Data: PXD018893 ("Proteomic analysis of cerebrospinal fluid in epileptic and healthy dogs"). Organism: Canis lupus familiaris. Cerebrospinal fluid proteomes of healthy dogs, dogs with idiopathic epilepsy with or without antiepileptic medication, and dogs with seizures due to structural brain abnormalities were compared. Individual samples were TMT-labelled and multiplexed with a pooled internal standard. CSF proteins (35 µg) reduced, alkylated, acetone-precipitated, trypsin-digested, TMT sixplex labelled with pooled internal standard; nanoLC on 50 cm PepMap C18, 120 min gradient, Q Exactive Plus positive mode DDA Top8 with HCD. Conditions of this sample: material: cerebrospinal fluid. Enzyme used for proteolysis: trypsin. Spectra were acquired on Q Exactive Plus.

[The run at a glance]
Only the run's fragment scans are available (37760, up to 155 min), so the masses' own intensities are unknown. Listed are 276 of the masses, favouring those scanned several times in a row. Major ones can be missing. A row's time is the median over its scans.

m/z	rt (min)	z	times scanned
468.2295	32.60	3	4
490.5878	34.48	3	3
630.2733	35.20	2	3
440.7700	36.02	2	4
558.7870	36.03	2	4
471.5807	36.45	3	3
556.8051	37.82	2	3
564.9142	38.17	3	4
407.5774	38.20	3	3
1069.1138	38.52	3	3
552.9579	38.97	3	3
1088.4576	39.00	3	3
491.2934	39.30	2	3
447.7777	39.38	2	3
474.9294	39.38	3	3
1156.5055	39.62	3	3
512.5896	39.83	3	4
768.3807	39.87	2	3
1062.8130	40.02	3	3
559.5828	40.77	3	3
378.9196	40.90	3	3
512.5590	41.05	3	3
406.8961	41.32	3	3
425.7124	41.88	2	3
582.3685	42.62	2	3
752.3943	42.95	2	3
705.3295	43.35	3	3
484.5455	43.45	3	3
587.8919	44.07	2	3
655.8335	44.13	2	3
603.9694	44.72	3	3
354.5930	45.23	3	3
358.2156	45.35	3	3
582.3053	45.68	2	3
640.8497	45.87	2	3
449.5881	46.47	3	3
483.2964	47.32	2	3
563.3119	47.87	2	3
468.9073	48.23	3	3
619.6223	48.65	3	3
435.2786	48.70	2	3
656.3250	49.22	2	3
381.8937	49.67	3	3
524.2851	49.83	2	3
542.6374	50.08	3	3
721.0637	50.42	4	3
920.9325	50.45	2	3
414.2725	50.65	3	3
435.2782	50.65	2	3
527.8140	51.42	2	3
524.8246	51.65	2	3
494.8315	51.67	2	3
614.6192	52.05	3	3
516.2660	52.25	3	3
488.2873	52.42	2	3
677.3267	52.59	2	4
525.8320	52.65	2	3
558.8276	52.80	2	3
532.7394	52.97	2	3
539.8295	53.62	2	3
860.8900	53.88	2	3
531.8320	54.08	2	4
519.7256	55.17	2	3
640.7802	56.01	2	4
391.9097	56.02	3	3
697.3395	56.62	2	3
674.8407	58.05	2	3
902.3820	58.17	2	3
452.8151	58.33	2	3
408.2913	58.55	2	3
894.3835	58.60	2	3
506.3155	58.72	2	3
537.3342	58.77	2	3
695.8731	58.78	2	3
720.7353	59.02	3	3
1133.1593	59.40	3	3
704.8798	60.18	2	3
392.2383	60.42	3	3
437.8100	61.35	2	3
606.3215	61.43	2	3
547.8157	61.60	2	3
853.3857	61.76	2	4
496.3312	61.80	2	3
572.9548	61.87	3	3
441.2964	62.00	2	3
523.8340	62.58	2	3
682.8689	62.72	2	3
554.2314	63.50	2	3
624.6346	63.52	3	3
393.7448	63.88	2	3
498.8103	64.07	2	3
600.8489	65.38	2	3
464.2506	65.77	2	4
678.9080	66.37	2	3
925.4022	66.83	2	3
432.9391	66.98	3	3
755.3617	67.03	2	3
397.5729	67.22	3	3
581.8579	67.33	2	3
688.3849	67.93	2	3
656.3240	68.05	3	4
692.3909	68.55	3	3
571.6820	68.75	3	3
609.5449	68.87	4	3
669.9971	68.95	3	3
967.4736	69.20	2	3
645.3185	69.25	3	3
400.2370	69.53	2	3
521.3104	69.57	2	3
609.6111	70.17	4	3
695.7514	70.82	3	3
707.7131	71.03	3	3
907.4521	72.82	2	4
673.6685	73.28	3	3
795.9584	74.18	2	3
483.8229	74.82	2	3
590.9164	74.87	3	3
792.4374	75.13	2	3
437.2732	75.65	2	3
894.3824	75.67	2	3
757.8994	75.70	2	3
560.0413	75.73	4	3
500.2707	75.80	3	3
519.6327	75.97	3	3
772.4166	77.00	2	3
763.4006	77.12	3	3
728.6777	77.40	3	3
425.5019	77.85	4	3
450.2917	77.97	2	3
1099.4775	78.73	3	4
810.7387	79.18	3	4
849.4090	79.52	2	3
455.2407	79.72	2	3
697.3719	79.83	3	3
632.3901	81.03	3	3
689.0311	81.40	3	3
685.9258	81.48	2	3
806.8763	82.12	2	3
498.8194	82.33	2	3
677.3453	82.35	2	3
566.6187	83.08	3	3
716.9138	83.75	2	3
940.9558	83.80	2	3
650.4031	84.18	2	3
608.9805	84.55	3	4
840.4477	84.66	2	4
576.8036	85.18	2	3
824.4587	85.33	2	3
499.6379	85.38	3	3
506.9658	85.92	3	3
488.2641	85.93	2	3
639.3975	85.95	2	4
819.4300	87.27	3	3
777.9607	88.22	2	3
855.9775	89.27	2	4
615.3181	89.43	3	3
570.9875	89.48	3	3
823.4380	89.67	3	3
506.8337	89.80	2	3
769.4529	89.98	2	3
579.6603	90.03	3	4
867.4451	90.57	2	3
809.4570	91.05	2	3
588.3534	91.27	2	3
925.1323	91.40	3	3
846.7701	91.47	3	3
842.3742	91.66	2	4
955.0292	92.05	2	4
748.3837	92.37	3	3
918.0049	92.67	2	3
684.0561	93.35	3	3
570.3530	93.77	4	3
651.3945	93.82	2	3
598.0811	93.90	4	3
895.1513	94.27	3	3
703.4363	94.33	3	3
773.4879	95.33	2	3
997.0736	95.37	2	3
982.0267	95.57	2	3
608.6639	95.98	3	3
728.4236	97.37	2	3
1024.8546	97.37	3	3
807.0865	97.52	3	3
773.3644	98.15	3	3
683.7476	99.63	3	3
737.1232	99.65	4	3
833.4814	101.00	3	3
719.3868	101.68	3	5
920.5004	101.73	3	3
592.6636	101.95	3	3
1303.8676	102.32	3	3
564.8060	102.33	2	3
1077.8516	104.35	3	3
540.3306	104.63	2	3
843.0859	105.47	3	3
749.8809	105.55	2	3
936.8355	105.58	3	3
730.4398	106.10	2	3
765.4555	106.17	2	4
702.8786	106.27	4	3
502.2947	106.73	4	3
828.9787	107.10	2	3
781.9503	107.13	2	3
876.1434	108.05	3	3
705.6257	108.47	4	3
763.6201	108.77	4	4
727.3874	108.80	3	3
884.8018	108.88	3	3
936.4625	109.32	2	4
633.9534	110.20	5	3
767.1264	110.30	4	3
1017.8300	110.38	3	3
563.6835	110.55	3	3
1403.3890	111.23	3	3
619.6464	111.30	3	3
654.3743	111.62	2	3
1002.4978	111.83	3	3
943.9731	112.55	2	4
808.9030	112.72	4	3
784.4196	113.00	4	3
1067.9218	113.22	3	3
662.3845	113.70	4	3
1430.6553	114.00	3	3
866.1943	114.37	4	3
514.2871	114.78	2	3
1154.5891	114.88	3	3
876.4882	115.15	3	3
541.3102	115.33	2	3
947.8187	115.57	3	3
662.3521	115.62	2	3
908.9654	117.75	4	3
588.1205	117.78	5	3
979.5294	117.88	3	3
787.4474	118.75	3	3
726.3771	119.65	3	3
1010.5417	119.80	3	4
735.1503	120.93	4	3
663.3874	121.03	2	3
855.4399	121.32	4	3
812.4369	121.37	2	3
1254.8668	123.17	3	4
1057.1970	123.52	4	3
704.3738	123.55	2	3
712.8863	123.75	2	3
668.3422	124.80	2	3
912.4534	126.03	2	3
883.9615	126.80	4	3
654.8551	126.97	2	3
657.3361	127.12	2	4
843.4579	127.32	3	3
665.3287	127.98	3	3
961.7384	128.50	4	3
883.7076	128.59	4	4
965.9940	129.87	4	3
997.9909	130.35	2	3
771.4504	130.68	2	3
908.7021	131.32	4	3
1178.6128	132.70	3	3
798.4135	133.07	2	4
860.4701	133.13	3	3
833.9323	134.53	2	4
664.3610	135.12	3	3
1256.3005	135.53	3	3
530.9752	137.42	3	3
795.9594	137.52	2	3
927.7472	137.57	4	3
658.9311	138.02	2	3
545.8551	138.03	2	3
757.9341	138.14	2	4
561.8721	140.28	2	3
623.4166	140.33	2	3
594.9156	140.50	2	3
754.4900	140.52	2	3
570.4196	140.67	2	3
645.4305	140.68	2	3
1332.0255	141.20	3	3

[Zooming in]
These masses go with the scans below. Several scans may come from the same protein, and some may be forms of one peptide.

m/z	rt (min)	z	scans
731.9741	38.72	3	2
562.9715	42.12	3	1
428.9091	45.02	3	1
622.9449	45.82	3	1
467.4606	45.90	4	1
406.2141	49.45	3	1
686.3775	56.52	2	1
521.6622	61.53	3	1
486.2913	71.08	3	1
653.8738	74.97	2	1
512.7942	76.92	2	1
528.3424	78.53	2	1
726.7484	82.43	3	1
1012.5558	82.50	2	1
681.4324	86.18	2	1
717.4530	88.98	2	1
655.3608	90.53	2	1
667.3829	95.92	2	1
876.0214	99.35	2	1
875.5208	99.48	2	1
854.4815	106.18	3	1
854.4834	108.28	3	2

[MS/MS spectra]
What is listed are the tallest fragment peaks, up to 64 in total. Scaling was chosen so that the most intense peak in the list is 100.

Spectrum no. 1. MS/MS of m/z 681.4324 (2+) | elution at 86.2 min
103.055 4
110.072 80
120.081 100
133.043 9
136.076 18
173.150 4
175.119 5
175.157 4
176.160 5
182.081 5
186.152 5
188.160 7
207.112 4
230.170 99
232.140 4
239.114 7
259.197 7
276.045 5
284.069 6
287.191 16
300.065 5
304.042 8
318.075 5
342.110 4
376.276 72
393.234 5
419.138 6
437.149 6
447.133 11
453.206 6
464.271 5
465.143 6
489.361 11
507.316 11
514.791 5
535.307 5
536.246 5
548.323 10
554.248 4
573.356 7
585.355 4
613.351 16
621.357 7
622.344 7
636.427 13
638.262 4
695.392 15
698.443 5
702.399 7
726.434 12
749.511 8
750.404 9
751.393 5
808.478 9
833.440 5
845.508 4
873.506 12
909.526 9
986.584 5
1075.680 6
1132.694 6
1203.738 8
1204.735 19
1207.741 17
ID: [TMT6plex]-GPTQLFIK[TMT6plex]
Confidence: very strong
Next best: none found
From: Pregnancy zone protein-like (LOC611458, A0A8P0NTM6)
Identified fragments:
120.081: imm F
230.170: whole tag
259.197: a1+
287.191: b1+
376.276: y1+
489.361: y2+
585.355: a4+
613.351: b4+
636.427: y3+
698.443: a5+
726.434: b5+
749.511: y4+
845.508: a6+
873.506: b6+
986.584: b7+
1075.680: y7+

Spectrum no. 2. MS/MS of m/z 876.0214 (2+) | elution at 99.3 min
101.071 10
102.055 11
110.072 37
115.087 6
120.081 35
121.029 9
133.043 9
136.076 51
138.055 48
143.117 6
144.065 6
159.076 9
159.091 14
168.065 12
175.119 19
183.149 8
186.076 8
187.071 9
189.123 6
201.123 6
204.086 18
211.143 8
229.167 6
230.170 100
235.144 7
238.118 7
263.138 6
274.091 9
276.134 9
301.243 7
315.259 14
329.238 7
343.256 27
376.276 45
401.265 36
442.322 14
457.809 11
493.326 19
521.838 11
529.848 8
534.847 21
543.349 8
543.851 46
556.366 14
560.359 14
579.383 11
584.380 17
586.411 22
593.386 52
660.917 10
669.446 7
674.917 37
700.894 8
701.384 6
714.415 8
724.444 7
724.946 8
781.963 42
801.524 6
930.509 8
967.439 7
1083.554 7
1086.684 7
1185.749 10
ID: [TMT6plex]-LVNIYNSMPLK[TMT6plex] at M+1
Confidence: very strong
Next best: none found
From: Exostosin-like 2 (EXTL2, A0A8C0PZY2)
Identified fragments:
136.076: imm Y
230.170: whole tag
315.259: a1+
343.256: b1+
376.276: y1+
442.322: b2+
556.366: b3+
586.411: y3+
669.446: b4+

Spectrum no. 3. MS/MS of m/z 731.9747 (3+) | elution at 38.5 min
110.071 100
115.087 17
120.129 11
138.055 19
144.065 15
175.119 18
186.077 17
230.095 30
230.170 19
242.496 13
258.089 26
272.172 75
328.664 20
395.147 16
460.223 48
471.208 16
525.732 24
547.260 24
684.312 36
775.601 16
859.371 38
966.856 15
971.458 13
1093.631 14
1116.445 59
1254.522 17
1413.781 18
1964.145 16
ID: [TMT6plex]-DN[Deamidated]SHPC[Carbamidomethyl]HPC[Carbamidomethyl]PSC[Carbamidomethyl]NEPR
Confidence: very strong
Next best: none found
From: Ig-like domain-containing protein (A0A8C0Q611)
Identified fragments:
110.071: imm H
175.119: y1+
230.095: internal-PC[Carbamidomethyl]-CO
230.170: whole tag
258.089: internal-PC[Carbamidomethyl]
272.172: y2+
395.147: internal-HPC[Carbamidomethyl]
460.223: b2+
471.208: b6++
547.260: b3+
684.312: b4+
859.371: y7+
1116.445: y9+

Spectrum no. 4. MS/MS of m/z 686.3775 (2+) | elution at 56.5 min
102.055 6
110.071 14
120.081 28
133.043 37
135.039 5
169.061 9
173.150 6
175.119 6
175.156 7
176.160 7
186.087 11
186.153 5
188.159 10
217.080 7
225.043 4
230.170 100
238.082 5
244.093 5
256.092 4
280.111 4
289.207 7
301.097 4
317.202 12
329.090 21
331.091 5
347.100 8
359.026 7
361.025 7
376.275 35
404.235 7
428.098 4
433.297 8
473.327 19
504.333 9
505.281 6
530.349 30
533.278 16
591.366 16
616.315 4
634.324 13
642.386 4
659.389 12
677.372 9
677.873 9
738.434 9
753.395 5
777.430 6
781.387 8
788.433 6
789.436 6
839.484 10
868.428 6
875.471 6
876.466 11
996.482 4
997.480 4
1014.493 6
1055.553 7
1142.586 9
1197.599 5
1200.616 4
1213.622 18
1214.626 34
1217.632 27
ID: [TMT6plex]-SSETFSQK[TMT6plex]
Confidence: very strong
Next best: none found
From: Pregnancy zone protein-like (LOC611458, A0A8P0NTM6)
Identified fragments:
102.055: imm E
120.081: imm F
230.170: whole tag
289.207: a1+
317.202: b1+
376.275: y1+
404.235: b2+
504.333: y2+
505.281: a3+
533.278: b3+
591.366: y3+
616.315: b4-H2O+
634.324: b4+
677.372: precursor-H2O++
677.873: precursor-H2O++ isotope
738.434: y4+
753.395: a5+
781.387: b5+
839.484: y5+
868.428: b6+
996.482: b7+
997.480: b7+ isotope
1055.553: y7+

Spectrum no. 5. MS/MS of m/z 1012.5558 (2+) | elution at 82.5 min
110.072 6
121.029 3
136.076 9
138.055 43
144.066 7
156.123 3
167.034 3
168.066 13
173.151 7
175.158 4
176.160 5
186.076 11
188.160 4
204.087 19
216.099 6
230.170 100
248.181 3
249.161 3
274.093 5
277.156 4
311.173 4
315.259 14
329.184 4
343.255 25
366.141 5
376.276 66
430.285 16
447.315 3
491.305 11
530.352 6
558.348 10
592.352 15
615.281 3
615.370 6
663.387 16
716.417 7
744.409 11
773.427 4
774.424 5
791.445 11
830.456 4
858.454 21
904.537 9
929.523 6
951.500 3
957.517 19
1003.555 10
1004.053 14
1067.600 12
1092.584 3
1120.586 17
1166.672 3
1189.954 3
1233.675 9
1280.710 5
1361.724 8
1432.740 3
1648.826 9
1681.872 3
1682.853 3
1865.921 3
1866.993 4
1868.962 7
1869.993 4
ID: [TMT6plex]-LSQGENVYLQATDK[TMT6plex]
Confidence: very strong
Next best: none found
From: C1q domain-containing protein (A0A8C0PTK5)
Identified fragments:
136.076: imm Y
216.099: internal-SQ
230.170: whole tag
249.161: internal-YL-CO
277.156: internal-YL
315.259: a1+
343.255: b1+
376.276: y1+
430.285: b2+
491.305: y2+
530.352: a3+
558.348: b3+
592.352: y3+
615.370: b4+
663.387: y4+
716.417: a5+
744.409: b5+
773.427: y5-H2O+
774.424: y5-NH3+
791.445: y5+
830.456: a6+
858.454: b6+
904.537: y6+
929.523: a7+
957.517: b7+
1003.555: precursor-H2O++
1004.053: precursor-NH3++
1067.600: y7+
1092.584: a8+
1120.586: b8+
1166.672: y8+
1233.675: b9+
1280.710: y9+
1361.724: b10+
1432.740: b11+
1648.826: b13+
1681.872: y13+

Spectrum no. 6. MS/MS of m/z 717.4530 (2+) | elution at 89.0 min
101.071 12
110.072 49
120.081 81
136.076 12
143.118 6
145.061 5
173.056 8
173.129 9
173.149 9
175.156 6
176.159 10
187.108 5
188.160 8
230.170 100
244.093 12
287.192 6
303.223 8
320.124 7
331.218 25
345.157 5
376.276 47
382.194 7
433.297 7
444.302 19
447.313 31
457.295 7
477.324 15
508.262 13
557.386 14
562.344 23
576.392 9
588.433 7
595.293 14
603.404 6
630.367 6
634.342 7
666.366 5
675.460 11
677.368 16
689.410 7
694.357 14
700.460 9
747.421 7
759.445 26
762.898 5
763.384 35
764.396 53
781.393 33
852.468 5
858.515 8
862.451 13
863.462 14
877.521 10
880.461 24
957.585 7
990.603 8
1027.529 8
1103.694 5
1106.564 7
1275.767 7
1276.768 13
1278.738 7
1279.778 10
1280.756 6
ID: [TMT6plex]-TLLSDVVTK[TMT6plex]
Confidence: very strong
Next best: none found
From: Pregnancy zone protein-like (LOC611458, A0A8P0NTM6)
Identified fragments:
230.170: whole tag
303.223: a1+
331.218: b1+
376.276: y1+
444.302: b2+
477.324: y2+
557.386: b3+
576.392: y3+
675.460: y4+
759.445: b5+
858.515: b6+
877.521: y6+
957.585: b7+
990.603: y7+
1103.694: y8+

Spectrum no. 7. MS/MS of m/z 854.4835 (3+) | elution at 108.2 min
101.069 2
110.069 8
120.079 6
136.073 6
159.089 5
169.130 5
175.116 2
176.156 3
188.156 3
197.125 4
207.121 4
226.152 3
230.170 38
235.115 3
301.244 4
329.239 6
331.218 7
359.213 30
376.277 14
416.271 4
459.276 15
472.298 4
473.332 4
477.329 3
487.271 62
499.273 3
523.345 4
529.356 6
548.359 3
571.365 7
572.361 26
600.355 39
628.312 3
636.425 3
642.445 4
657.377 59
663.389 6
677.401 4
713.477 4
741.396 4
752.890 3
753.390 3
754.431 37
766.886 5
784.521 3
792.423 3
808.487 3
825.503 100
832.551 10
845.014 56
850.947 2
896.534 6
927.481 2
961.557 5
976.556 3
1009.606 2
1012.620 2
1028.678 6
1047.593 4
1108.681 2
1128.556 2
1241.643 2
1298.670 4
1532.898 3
ID: [TMT6plex]-GPDELWNSLGPHPVPVIFK[TMT6plex] at M+1
Confidence: strong
Next best: none found
From: Exostosin-like 2 (EXTL2, A0A8C0PZY2)
Identified fragments:
110.069: imm H
120.079: imm F
159.089: imm W
230.170: whole tag
376.277: y1+
499.273: b3+
523.345: y2+
628.312: b4+
636.425: y3+
741.396: b5+
766.886: b12++
808.487: y13-H2O++
832.551: y5+
927.481: b6+
1028.678: y7+
1128.556: b8+
1241.643: b9+
1298.670: b10+

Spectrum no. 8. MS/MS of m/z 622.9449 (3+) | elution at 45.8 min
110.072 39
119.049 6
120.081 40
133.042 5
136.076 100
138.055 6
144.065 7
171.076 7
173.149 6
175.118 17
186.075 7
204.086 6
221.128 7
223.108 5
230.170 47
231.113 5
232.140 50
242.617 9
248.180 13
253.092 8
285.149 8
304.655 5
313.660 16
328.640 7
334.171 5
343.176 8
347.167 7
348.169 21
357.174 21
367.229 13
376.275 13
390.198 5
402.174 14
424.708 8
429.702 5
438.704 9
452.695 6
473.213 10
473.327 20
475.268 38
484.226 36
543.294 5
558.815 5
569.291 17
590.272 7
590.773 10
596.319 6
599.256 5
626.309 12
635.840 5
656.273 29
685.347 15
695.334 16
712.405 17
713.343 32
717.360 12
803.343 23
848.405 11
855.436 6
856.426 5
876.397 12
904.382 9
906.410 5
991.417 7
ID: [TMT6plex]-HSDGSYSTFGDHDGR
Confidence: very strong
Next best: none found
From: Pregnancy zone protein-like (LOC611458, A0A8P0NTM6)
Identified fragments:
110.072: imm H
120.081: imm F
136.076: imm Y
175.118: y1+
230.170: whole tag
232.140: y2+
242.617: y4++
253.092: internal-DH
285.149: b3++
304.655: b4-H2O++
313.660: b4++
328.640: y6++
347.167: y3+
348.169: b5-H2O++
357.174: b5++
367.229: b1+
402.174: y7++
429.702: b6-H2O++
438.704: b6++
452.695: y8++
473.213: b7-H2O++
484.226: y4+
569.291: b3+
599.256: y5+
626.309: b4+
656.273: y6+
685.347: a5+
695.334: b5-H2O+
713.343: b5+
803.343: y7+
848.405: a6+
876.397: b6+
904.382: y8+
991.417: y9+

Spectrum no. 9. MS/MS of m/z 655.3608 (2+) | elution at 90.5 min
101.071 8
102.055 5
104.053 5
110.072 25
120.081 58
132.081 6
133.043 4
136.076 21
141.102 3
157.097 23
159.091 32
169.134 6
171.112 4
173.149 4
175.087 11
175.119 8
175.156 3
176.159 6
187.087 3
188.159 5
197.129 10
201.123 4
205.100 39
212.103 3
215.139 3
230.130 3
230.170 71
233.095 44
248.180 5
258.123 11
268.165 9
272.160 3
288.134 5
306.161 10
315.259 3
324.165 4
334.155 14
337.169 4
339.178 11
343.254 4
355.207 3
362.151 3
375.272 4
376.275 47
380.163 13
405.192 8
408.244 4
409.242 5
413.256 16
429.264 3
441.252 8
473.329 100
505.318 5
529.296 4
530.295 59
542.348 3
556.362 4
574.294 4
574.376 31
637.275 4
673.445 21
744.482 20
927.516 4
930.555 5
ID: TMFWAVTPK[TMT6plex]
Confidence: very strong
Next best: none found
From: Pregnancy zone protein-like (LOC611458, A0A8P0NTM6)
Identified fragments:
104.053: imm M
120.081: imm F
159.091: imm W
171.112: internal-AV
201.123: internal-VT
205.100: a2+
230.130: internal-WA-CO
230.170: whole tag
233.095: b2+
258.123: internal-WA
272.160: internal-AVT
306.161: internal-FW-CO
334.155: internal-FW
362.151: b3-H2O+
376.275: y1+
380.163: b3+
405.192: internal-FWA
473.329: y2+
556.362: y3-H2O+
574.376: y3+
637.275: b5+
673.445: y4+
744.482: y5+
930.555: y6+

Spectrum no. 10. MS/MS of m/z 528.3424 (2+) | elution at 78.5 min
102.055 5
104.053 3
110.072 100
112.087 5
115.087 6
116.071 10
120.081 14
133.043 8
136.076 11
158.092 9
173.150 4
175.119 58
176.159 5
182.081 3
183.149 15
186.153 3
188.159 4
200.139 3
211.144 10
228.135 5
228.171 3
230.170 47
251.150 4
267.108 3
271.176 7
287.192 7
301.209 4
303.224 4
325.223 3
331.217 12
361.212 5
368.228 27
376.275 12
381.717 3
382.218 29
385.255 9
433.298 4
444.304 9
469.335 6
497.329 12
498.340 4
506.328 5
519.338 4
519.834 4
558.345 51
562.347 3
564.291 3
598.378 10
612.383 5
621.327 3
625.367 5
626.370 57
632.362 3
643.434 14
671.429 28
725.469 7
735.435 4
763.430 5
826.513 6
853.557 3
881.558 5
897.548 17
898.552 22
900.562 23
ID: [TMT6plex]-TINIPLR
Confidence: very strong
Next best: none found
From: C1q domain-containing protein (A0A8C0PTK5)
Identified fragments:
112.087: imm R-NH3
158.092: y1-NH3+
175.119: y1+
230.170: whole tag
271.176: y2-NH3+
303.224: a1+
331.217: b1+
368.228: y3-NH3+
385.255: y3+
444.304: b2+
498.340: y4+
519.338: precursor-H2O++
519.834: precursor-NH3++
558.345: b3+
612.383: y5+
643.434: a4+
671.429: b4+
725.469: y6+
881.558: b6+

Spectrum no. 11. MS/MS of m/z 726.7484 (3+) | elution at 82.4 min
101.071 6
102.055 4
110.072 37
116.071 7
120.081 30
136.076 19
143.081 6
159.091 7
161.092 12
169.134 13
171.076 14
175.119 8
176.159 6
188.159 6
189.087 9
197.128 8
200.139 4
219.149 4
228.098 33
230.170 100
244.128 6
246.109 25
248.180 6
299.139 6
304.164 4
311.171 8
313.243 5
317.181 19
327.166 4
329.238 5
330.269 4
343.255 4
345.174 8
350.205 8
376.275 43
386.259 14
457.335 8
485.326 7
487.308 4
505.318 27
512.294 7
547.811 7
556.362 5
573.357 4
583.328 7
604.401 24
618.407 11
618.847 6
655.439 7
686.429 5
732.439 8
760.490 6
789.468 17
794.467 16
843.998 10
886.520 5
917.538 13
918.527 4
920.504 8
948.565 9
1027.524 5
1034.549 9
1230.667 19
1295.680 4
ID: TSGVFVK[TMT6plex]PVNMGNLEK[TMT6plex]
Confidence: very strong
Next best: none found
From: Exostosin-like 2 (EXTL2, A0A8C0PZY2)
Identified fragments:
102.055: imm E
120.081: imm F
161.092: a2+
169.134: internal-PV-CO
171.076: b2-H2O+
189.087: b2+
197.128: internal-PV
228.098: b3-H2O+
230.170: whole tag
244.128: internal-SGV
246.109: b3+
304.164: internal-GVF
311.171: internal-PVN
317.181: a4+
327.166: b4-H2O+
345.174: b4+
376.275: y1+
457.335: internal-VK[TMT6plex]
487.308: y2-H2O+
505.318: y2+
604.401: internal-FVK[TMT6plex]
618.407: y3+
732.439: y4+
789.468: y5+
794.467: y10++
843.998: y11++
917.538: y12++
920.504: y6+
948.565: b7+
1034.549: y7+
1230.667: y9+

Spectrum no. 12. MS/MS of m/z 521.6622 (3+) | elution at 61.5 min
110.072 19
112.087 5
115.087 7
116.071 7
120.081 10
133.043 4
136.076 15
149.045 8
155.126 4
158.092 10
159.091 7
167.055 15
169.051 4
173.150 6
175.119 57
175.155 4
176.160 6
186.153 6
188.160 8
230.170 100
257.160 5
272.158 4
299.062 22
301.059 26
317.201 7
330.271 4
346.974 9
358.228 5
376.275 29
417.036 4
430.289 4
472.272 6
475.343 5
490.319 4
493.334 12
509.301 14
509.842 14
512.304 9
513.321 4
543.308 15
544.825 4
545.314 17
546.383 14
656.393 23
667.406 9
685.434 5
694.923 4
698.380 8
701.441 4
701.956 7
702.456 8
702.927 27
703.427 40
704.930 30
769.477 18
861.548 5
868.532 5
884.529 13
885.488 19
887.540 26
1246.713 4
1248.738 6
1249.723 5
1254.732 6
ID: [TMT6plex]-SLDK[TMT6plex]DAVK[TMT6plex]
Confidence: strong
Next best: none found
From: Pregnancy zone protein-like (LOC611458, A0A8P0NTM6)
Identified fragments:
230.170: whole tag
317.201: b1+
376.275: y1+
430.289: b2+
475.343: y2+
509.301: b5++
509.842: y5++
544.825: b6++
545.314: b3+
546.383: y3+

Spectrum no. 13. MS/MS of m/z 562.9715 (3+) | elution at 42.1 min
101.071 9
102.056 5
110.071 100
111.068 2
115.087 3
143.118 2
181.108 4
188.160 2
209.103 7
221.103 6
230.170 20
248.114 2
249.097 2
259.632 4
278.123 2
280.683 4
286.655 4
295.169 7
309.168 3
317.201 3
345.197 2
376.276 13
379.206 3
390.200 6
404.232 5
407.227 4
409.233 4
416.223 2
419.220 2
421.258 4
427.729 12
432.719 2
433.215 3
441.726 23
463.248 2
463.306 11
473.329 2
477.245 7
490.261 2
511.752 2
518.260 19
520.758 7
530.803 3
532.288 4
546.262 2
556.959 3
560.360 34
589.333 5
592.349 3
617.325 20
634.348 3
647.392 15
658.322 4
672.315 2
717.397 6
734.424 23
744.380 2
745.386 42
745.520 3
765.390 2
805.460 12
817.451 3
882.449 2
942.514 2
ID: [TMT6plex]-C[Carbamidomethyl]QVQHASSPSK[TMT6plex]
Confidence: very strong
Next best: none found
From: Ig-like domain-containing protein (A0A8C0Q611)
Identified fragments:
101.071: imm Q
110.071: imm H
181.108: internal-HA-CO
209.103: internal-HA
230.170: whole tag
280.683: y3++
376.276: y1+
390.200: b1+
432.719: b5-H2O++
433.215: b5-NH3++
441.726: b5++
463.248: y7-NH3++
463.306: y2+
477.245: b6++
490.261: a2+
511.752: b7-H2O++
518.260: b2+
520.758: b7++
560.360: y3+
589.333: a3+
617.325: b3+
647.392: y4+
717.397: y5-NH3+
734.424: y5+
745.386: b4+
805.460: y6+
882.449: b5+
942.514: y7+

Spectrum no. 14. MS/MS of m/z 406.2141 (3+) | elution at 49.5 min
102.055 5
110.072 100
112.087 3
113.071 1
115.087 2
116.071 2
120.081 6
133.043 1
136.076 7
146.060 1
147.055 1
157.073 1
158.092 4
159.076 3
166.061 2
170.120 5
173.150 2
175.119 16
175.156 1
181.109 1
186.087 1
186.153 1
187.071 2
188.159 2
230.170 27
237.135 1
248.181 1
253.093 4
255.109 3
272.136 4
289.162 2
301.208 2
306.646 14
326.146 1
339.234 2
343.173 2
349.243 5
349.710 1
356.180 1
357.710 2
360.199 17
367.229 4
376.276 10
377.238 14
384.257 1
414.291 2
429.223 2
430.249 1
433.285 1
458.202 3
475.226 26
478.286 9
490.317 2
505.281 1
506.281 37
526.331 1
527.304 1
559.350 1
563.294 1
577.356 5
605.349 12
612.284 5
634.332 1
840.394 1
ID: [TMT6plex]-FEVHDANR
Confidence: very strong
Next best: none found
From: Pregnancy zone protein-like (LOC611458, A0A8P0NTM6)
Identified fragments:
102.055: imm E
110.072: imm H
112.087: imm R-NH3
120.081: imm F
158.092: y1-NH3+
159.076: internal-DA-CO
175.119: y1+
186.087: internal-AN
187.071: internal-DA
230.170: whole tag
237.135: internal-VH
253.093: internal-HD
272.136: y2-NH3+
289.162: y2+
306.646: y5++
343.173: y3-NH3+
349.243: a1+
356.180: y6++
360.199: y3+
377.238: b1+
429.223: b5++
458.202: y4-NH3+
475.226: y4+
478.286: a2+
506.281: b2+
577.356: a3+
605.349: b3+
612.284: y5+
840.394: y7+

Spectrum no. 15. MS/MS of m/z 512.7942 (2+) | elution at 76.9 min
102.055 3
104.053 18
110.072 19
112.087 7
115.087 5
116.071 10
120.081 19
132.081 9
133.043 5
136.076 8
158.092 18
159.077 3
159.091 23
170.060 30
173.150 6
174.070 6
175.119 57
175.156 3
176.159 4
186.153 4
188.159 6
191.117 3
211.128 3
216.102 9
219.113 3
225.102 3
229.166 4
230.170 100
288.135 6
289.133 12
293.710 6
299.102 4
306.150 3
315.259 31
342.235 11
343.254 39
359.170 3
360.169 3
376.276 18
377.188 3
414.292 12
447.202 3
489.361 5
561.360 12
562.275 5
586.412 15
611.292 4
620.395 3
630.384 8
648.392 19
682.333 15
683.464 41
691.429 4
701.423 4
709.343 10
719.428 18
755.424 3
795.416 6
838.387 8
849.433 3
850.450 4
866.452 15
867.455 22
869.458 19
ID: [TMT6plex]-IAFSAMR
Confidence: very strong
Next best: none found
From: C1q domain-containing protein (A0A8C0PTK5)
Identified fragments:
104.053: imm M
112.087: imm R-NH3
120.081: imm F
158.092: y1-NH3+
175.119: y1+
230.170: whole tag
289.133: y2-NH3+
306.150: y5++
315.259: a1+
343.254: b1+
360.169: y3-NH3+
414.292: b2+
447.202: y4-NH3+
561.360: b3+
611.292: y5+
620.395: a4+
630.384: b4-H2O+
648.392: b4+
682.333: y6+
691.429: a5+
701.423: b5-H2O+
719.428: b5+

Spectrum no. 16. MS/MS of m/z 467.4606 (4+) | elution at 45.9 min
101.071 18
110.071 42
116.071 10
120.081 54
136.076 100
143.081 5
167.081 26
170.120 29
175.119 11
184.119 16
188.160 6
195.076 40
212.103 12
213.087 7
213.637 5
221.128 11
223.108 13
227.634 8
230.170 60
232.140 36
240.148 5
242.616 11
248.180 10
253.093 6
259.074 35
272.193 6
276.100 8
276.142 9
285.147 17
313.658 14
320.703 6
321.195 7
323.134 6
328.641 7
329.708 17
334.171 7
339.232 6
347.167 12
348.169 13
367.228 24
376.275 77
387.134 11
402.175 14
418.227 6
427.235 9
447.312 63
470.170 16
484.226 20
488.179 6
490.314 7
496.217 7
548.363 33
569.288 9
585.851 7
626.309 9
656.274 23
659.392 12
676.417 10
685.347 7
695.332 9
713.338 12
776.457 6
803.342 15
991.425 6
The same neutral mass as scan 8, in a different charge state and at about the same time. The peaks in common include scan 8's y3+, y4+, y4++, y6+, y6++, y7+, y7++ and y9+.
ID: [TMT6plex]-HSDGSYSTFGDHDGR
Confidence: very strong
Next best: none found
From: Pregnancy zone protein-like (LOC611458, A0A8P0NTM6)
Identified fragments:
110.071: imm H
120.081: imm F
136.076: imm Y
175.119: y1+
184.119: b1++
227.634: b2++
230.170: whole tag
232.140: y2+
242.616: y4++
253.093: internal-DH
276.142: b3-H2O++
285.147: b3++
313.658: b4++
328.641: y6++
339.232: a1+
347.167: y3+
348.169: b5-H2O++
367.228: b1+
402.175: y7++
484.226: y4+
496.217: y9++
569.288: b3+
626.309: b4+
656.274: y6+
685.347: a5+
695.332: b5-H2O+
713.338: b5+
803.342: y7+
991.425: y9+

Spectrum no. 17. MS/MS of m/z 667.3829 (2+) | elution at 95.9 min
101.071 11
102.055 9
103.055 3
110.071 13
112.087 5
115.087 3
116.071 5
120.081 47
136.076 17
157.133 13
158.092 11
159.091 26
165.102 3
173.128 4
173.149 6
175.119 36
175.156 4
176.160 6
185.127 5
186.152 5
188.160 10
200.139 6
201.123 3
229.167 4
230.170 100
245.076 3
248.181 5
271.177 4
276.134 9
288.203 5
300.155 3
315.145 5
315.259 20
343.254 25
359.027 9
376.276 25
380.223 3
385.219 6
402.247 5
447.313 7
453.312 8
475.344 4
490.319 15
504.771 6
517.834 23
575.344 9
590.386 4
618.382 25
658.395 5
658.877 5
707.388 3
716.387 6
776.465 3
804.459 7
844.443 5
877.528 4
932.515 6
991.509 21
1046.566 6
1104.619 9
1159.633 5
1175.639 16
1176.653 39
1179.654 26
ID: [TMT6plex]-IFQWQNLR
Confidence: very strong
Next best: none found
From: Pregnancy zone protein-like (LOC611458, A0A8P0NTM6)
Identified fragments:
101.071: imm Q
112.087: imm R-NH3
120.081: imm F
158.092: y1-NH3+
159.091: imm W
175.119: y1+
230.170: whole tag
271.177: y2-NH3+
288.203: y2+
315.259: a1+
343.254: b1+
385.219: y3-NH3+
402.247: y3+
490.319: b2+
590.386: a3+
618.382: b3+
658.877: precursor-NH3++
716.387: y5+
776.465: a4+
804.459: b4+
844.443: y6+
932.515: b5+
991.509: y7+
1046.566: b6+
1159.633: b7+

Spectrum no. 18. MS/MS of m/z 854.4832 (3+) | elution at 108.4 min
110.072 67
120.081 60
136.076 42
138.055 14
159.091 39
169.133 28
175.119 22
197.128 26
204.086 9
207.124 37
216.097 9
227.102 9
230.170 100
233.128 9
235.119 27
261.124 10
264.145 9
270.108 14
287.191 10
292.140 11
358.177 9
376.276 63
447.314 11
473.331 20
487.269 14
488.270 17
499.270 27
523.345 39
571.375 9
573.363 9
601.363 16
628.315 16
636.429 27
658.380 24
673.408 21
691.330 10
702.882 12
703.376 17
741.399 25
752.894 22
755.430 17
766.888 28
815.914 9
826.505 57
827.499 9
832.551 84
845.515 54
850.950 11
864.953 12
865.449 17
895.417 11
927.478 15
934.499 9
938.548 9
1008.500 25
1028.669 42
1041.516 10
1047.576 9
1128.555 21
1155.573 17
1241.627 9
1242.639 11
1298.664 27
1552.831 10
ID: [TMT6plex]-GPDELWNSLGPHPVPVIFK[TMT6plex] at M+1
Confidence: very strong
Next best: none found
From: Exostosin-like 2 (EXTL2, A0A8C0PZY2)
Identified fragments:
110.072: imm H
120.081: imm F
159.091: imm W
169.133: internal-PV-CO
197.128: internal-PV
207.124: internal-PH-CO
230.170: whole tag
235.119: internal-PH
287.191: b1+
292.140: internal-GPH
376.276: y1+
499.270: b3+
523.345: y2+
628.315: b4+
636.429: y3+
741.399: b5+
766.888: b12++
832.551: y5+
864.953: b14++
865.449: b14++ isotope
927.478: b6+
1028.669: y7+
1041.516: b7+
1128.555: b8+
1241.627: b9+
1242.639: b9+ isotope
1298.664: b10+

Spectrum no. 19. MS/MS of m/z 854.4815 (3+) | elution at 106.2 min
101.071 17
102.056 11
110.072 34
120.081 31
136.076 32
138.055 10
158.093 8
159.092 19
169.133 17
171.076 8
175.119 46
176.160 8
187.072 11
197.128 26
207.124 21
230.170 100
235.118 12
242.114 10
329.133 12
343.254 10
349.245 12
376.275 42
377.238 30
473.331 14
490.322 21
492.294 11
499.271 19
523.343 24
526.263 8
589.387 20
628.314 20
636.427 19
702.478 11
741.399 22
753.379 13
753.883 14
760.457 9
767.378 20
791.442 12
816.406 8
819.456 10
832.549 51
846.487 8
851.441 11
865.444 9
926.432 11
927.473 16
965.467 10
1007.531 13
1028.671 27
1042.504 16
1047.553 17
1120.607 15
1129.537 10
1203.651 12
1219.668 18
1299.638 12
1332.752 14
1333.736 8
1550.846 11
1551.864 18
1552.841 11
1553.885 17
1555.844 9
ID: [TMT6plex]-GPDELWN[Deamidated]SLGPHPVPVIFK[TMT6plex]
Confidence: strong
Next best: none found
From: Exostosin-like 2 (EXTL2, A0A8C0PZY2)
Identified fragments:
102.056: imm E
110.072: imm H
120.081: imm F
159.092: imm W
230.170: whole tag
376.275: y1+
499.271: b3+
523.343: y2+
628.314: b4+
636.427: y3+
741.399: b5+
760.457: y12++
767.378: b12++
832.549: y5+
865.444: b14++
927.473: b6+
1028.671: y7+
1042.504: b7+
1129.537: b8+
1299.638: b10+

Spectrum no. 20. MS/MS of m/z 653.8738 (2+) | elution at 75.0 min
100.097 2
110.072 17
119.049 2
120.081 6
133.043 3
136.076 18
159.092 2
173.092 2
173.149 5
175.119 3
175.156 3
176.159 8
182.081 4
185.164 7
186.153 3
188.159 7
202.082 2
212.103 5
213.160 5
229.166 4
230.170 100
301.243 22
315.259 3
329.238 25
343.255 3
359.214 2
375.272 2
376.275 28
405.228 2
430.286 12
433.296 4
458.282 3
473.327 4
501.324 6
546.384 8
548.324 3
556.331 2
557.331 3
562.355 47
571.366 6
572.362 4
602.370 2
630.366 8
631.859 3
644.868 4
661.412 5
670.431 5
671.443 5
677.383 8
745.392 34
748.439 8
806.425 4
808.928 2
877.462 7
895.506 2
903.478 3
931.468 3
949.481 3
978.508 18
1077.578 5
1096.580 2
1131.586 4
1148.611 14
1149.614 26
ID: [TMT6plex]-VTAEDWK[TMT6plex]
Confidence: very strong
Next best: none found
From: Ig-like domain-containing protein (A0A8C0Q611)
Identified fragments:
159.092: imm W
173.092: internal-TA
230.170: whole tag
301.243: a1+
329.238: b1+
376.275: y1+
430.286: b2+
473.327: a3+
501.324: b3+
562.355: y2+
602.370: a4+
630.366: b4+
644.868: precursor-H2O++
677.383: y3+
745.392: b5+
806.425: y4+
877.462: y5+
903.478: a6+
931.468: b6+
978.508: y6+

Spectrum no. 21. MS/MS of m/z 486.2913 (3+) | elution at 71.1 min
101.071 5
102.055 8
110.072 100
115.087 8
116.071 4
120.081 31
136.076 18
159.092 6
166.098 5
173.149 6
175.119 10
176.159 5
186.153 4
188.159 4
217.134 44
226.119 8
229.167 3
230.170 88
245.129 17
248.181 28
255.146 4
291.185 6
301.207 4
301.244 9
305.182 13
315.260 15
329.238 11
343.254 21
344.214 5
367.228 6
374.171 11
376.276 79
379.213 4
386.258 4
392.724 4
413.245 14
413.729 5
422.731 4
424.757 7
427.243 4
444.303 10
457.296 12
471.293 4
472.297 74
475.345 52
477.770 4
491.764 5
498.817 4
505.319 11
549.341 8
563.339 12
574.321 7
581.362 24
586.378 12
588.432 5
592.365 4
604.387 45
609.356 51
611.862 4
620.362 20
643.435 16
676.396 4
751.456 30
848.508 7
ID: [TMT6plex]-IEHPFEVK[TMT6plex]
Confidence: very strong
Next best: none found
From: Pregnancy zone protein-like (LOC611458, A0A8P0NTM6)
Identified fragments:
102.055: imm E
110.072: imm H
120.081: imm F
217.134: internal-PF-CO
230.170: whole tag
245.129: internal-PF
305.182: b3++
315.260: a1+
343.254: b1+
367.228: y4-H2O++
374.171: internal-PFE
376.276: y1+
424.757: y5++
427.243: b5++
444.303: a2+
472.297: b2+
475.345: y2+
491.764: b6++
581.362: a3+
586.378: y3-H2O+
604.387: y3+
609.356: b3+
751.456: y4+
848.508: y5+

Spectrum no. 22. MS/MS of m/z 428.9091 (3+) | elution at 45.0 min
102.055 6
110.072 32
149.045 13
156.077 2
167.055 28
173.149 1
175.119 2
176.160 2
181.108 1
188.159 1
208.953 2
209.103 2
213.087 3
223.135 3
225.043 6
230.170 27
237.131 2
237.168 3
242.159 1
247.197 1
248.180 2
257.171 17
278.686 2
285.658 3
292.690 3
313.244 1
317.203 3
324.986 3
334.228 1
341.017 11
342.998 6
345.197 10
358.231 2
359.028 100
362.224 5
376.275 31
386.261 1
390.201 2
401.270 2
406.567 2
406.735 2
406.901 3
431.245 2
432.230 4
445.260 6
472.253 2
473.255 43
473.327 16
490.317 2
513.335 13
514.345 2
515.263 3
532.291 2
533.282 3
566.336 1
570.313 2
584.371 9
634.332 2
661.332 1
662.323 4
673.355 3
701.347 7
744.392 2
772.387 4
ID: [TMT6plex]-DQPMAHK[TMT6plex]
Confidence: very strong
Next best: none found
From: Pregnancy zone protein-like (LOC611458, A0A8P0NTM6)
Identified fragments:
110.072: imm H
230.170: whole tag
257.171: y2++
292.690: y3++
317.203: a1+
345.197: b1+
376.275: y1+
406.735: y5++
445.260: a2+
473.255: b2+
513.335: y2+
570.313: b3+
584.371: y3+
673.355: a4+
701.347: b4+
744.392: a5+
772.387: b5+

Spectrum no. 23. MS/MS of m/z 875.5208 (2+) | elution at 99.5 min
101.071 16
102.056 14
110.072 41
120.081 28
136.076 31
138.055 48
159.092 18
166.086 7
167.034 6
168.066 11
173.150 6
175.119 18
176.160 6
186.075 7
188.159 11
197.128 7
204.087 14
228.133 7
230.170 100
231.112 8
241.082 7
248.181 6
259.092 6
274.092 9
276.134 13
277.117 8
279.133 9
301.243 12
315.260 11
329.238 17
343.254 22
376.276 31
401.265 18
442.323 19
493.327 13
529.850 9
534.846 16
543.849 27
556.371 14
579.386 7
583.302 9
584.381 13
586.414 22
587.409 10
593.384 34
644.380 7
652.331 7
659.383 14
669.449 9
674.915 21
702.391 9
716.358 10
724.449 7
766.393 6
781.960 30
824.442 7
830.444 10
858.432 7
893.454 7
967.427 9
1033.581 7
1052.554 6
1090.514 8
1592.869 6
ID: [TMT6plex]-LVNIYNSMPLK[TMT6plex]
Confidence: very strong
Next best: none found
From: Exostosin-like 2 (EXTL2, A0A8C0PZY2)
Identified fragments:
136.076: imm Y
230.170: whole tag
315.260: a1+
343.254: b1+
376.276: y1+
442.323: b2+
556.371: b3+
586.414: y3+
669.449: b4+
1033.581: b7+

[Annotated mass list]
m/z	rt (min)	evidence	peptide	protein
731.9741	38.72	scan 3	[TMT6plex]-DN[Deamidated]SHPC[Carbamidomethyl]HPC[Carbamidomethyl]PSC[Carbamidomethyl]NEPR	Ig-like domain-containing protein (A0A8C0Q611)
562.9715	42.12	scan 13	[TMT6plex]-C[Carbamidomethyl]QVQHASSPSK[TMT6plex]	Ig-like domain-containing protein (A0A8C0Q611)
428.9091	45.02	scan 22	[TMT6plex]-DQPMAHK[TMT6plex]	Pregnancy zone protein-like (A0A8P0NTM6)
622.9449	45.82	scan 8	[TMT6plex]-HSDGSYSTFGDHDGR	Pregnancy zone protein-like (A0A8P0NTM6)
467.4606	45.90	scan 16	[TMT6plex]-HSDGSYSTFGDHDGR	Pregnancy zone protein-like (A0A8P0NTM6)
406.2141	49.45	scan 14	[TMT6plex]-FEVHDANR	Pregnancy zone protein-like (A0A8P0NTM6)
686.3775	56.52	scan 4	[TMT6plex]-SSETFSQK[TMT6plex]	Pregnancy zone protein-like (A0A8P0NTM6)
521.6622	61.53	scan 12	[TMT6plex]-SLDK[TMT6plex]DAVK[TMT6plex]	Pregnancy zone protein-like (A0A8P0NTM6)
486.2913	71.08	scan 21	[TMT6plex]-IEHPFEVK[TMT6plex]	Pregnancy zone protein-like (A0A8P0NTM6)
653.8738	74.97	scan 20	[TMT6plex]-VTAEDWK[TMT6plex]	Ig-like domain-containing protein (A0A8C0Q611)
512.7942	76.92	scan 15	[TMT6plex]-IAFSAMR	C1q domain-containing protein (A0A8C0PTK5)
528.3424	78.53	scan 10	[TMT6plex]-TINIPLR	C1q domain-containing protein (A0A8C0PTK5)
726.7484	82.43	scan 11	TSGVFVK[TMT6plex]PVNMGNLEK[TMT6plex]	EXTL2
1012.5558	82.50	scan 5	[TMT6plex]-LSQGENVYLQATDK[TMT6plex]	C1q domain-containing protein (A0A8C0PTK5)
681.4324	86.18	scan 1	[TMT6plex]-GPTQLFIK[TMT6plex]	Pregnancy zone protein-like (A0A8P0NTM6)
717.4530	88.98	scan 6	[TMT6plex]-TLLSDVVTK[TMT6plex]	Pregnancy zone protein-like (A0A8P0NTM6)
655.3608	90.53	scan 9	TMFWAVTPK[TMT6plex]	Pregnancy zone protein-like (A0A8P0NTM6)
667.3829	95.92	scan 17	[TMT6plex]-IFQWQNLR	Pregnancy zone protein-like (A0A8P0NTM6)
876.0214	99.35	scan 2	[TMT6plex]-LVNIYNSMPLK[TMT6plex] at M+1	EXTL2
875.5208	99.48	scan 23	[TMT6plex]-LVNIYNSMPLK[TMT6plex]	EXTL2
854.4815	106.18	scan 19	[TMT6plex]-GPDELWN[Deamidated]SLGPHPVPVIFK[TMT6plex]	EXTL2
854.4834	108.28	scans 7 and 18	[TMT6plex]-GPDELWNSLGPHPVPVIFK[TMT6plex] at M+1	EXTL2

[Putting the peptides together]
- Scans 1, 4, 6, 8, 9, 12, 14, 16, 17, 21 and 22: 10 peptides of Pregnancy zone protein-like (LOC611458, A0A8P0NTM6). These scans cover residues 71-79, 105-112, 171-178, 211-218, 373-379, 858-866, 1023-1037, 1171-1178 and 1283-1298 of its 1478 residues.
- Scans 2, 7, 11, 18, 19 and 23: 3 peptides of Exostosin-like 2 (EXTL2, A0A8C0PZY2). These scans cover residues 106-124, 259-274 and 300-310 of its 330 residues.
- Scans 3, 13 and 20: 3 peptides of Ig-like domain-containing protein (A0A8C0Q611). These scans cover residues 193-203, 211-226 and 399-405 of its 452 residues.
- Scans 5, 10 and 15: 3 peptides of C1q domain-containing protein (A0A8C0PTK5). These scans cover residues 119-132 and 213-226 of its 250 residues.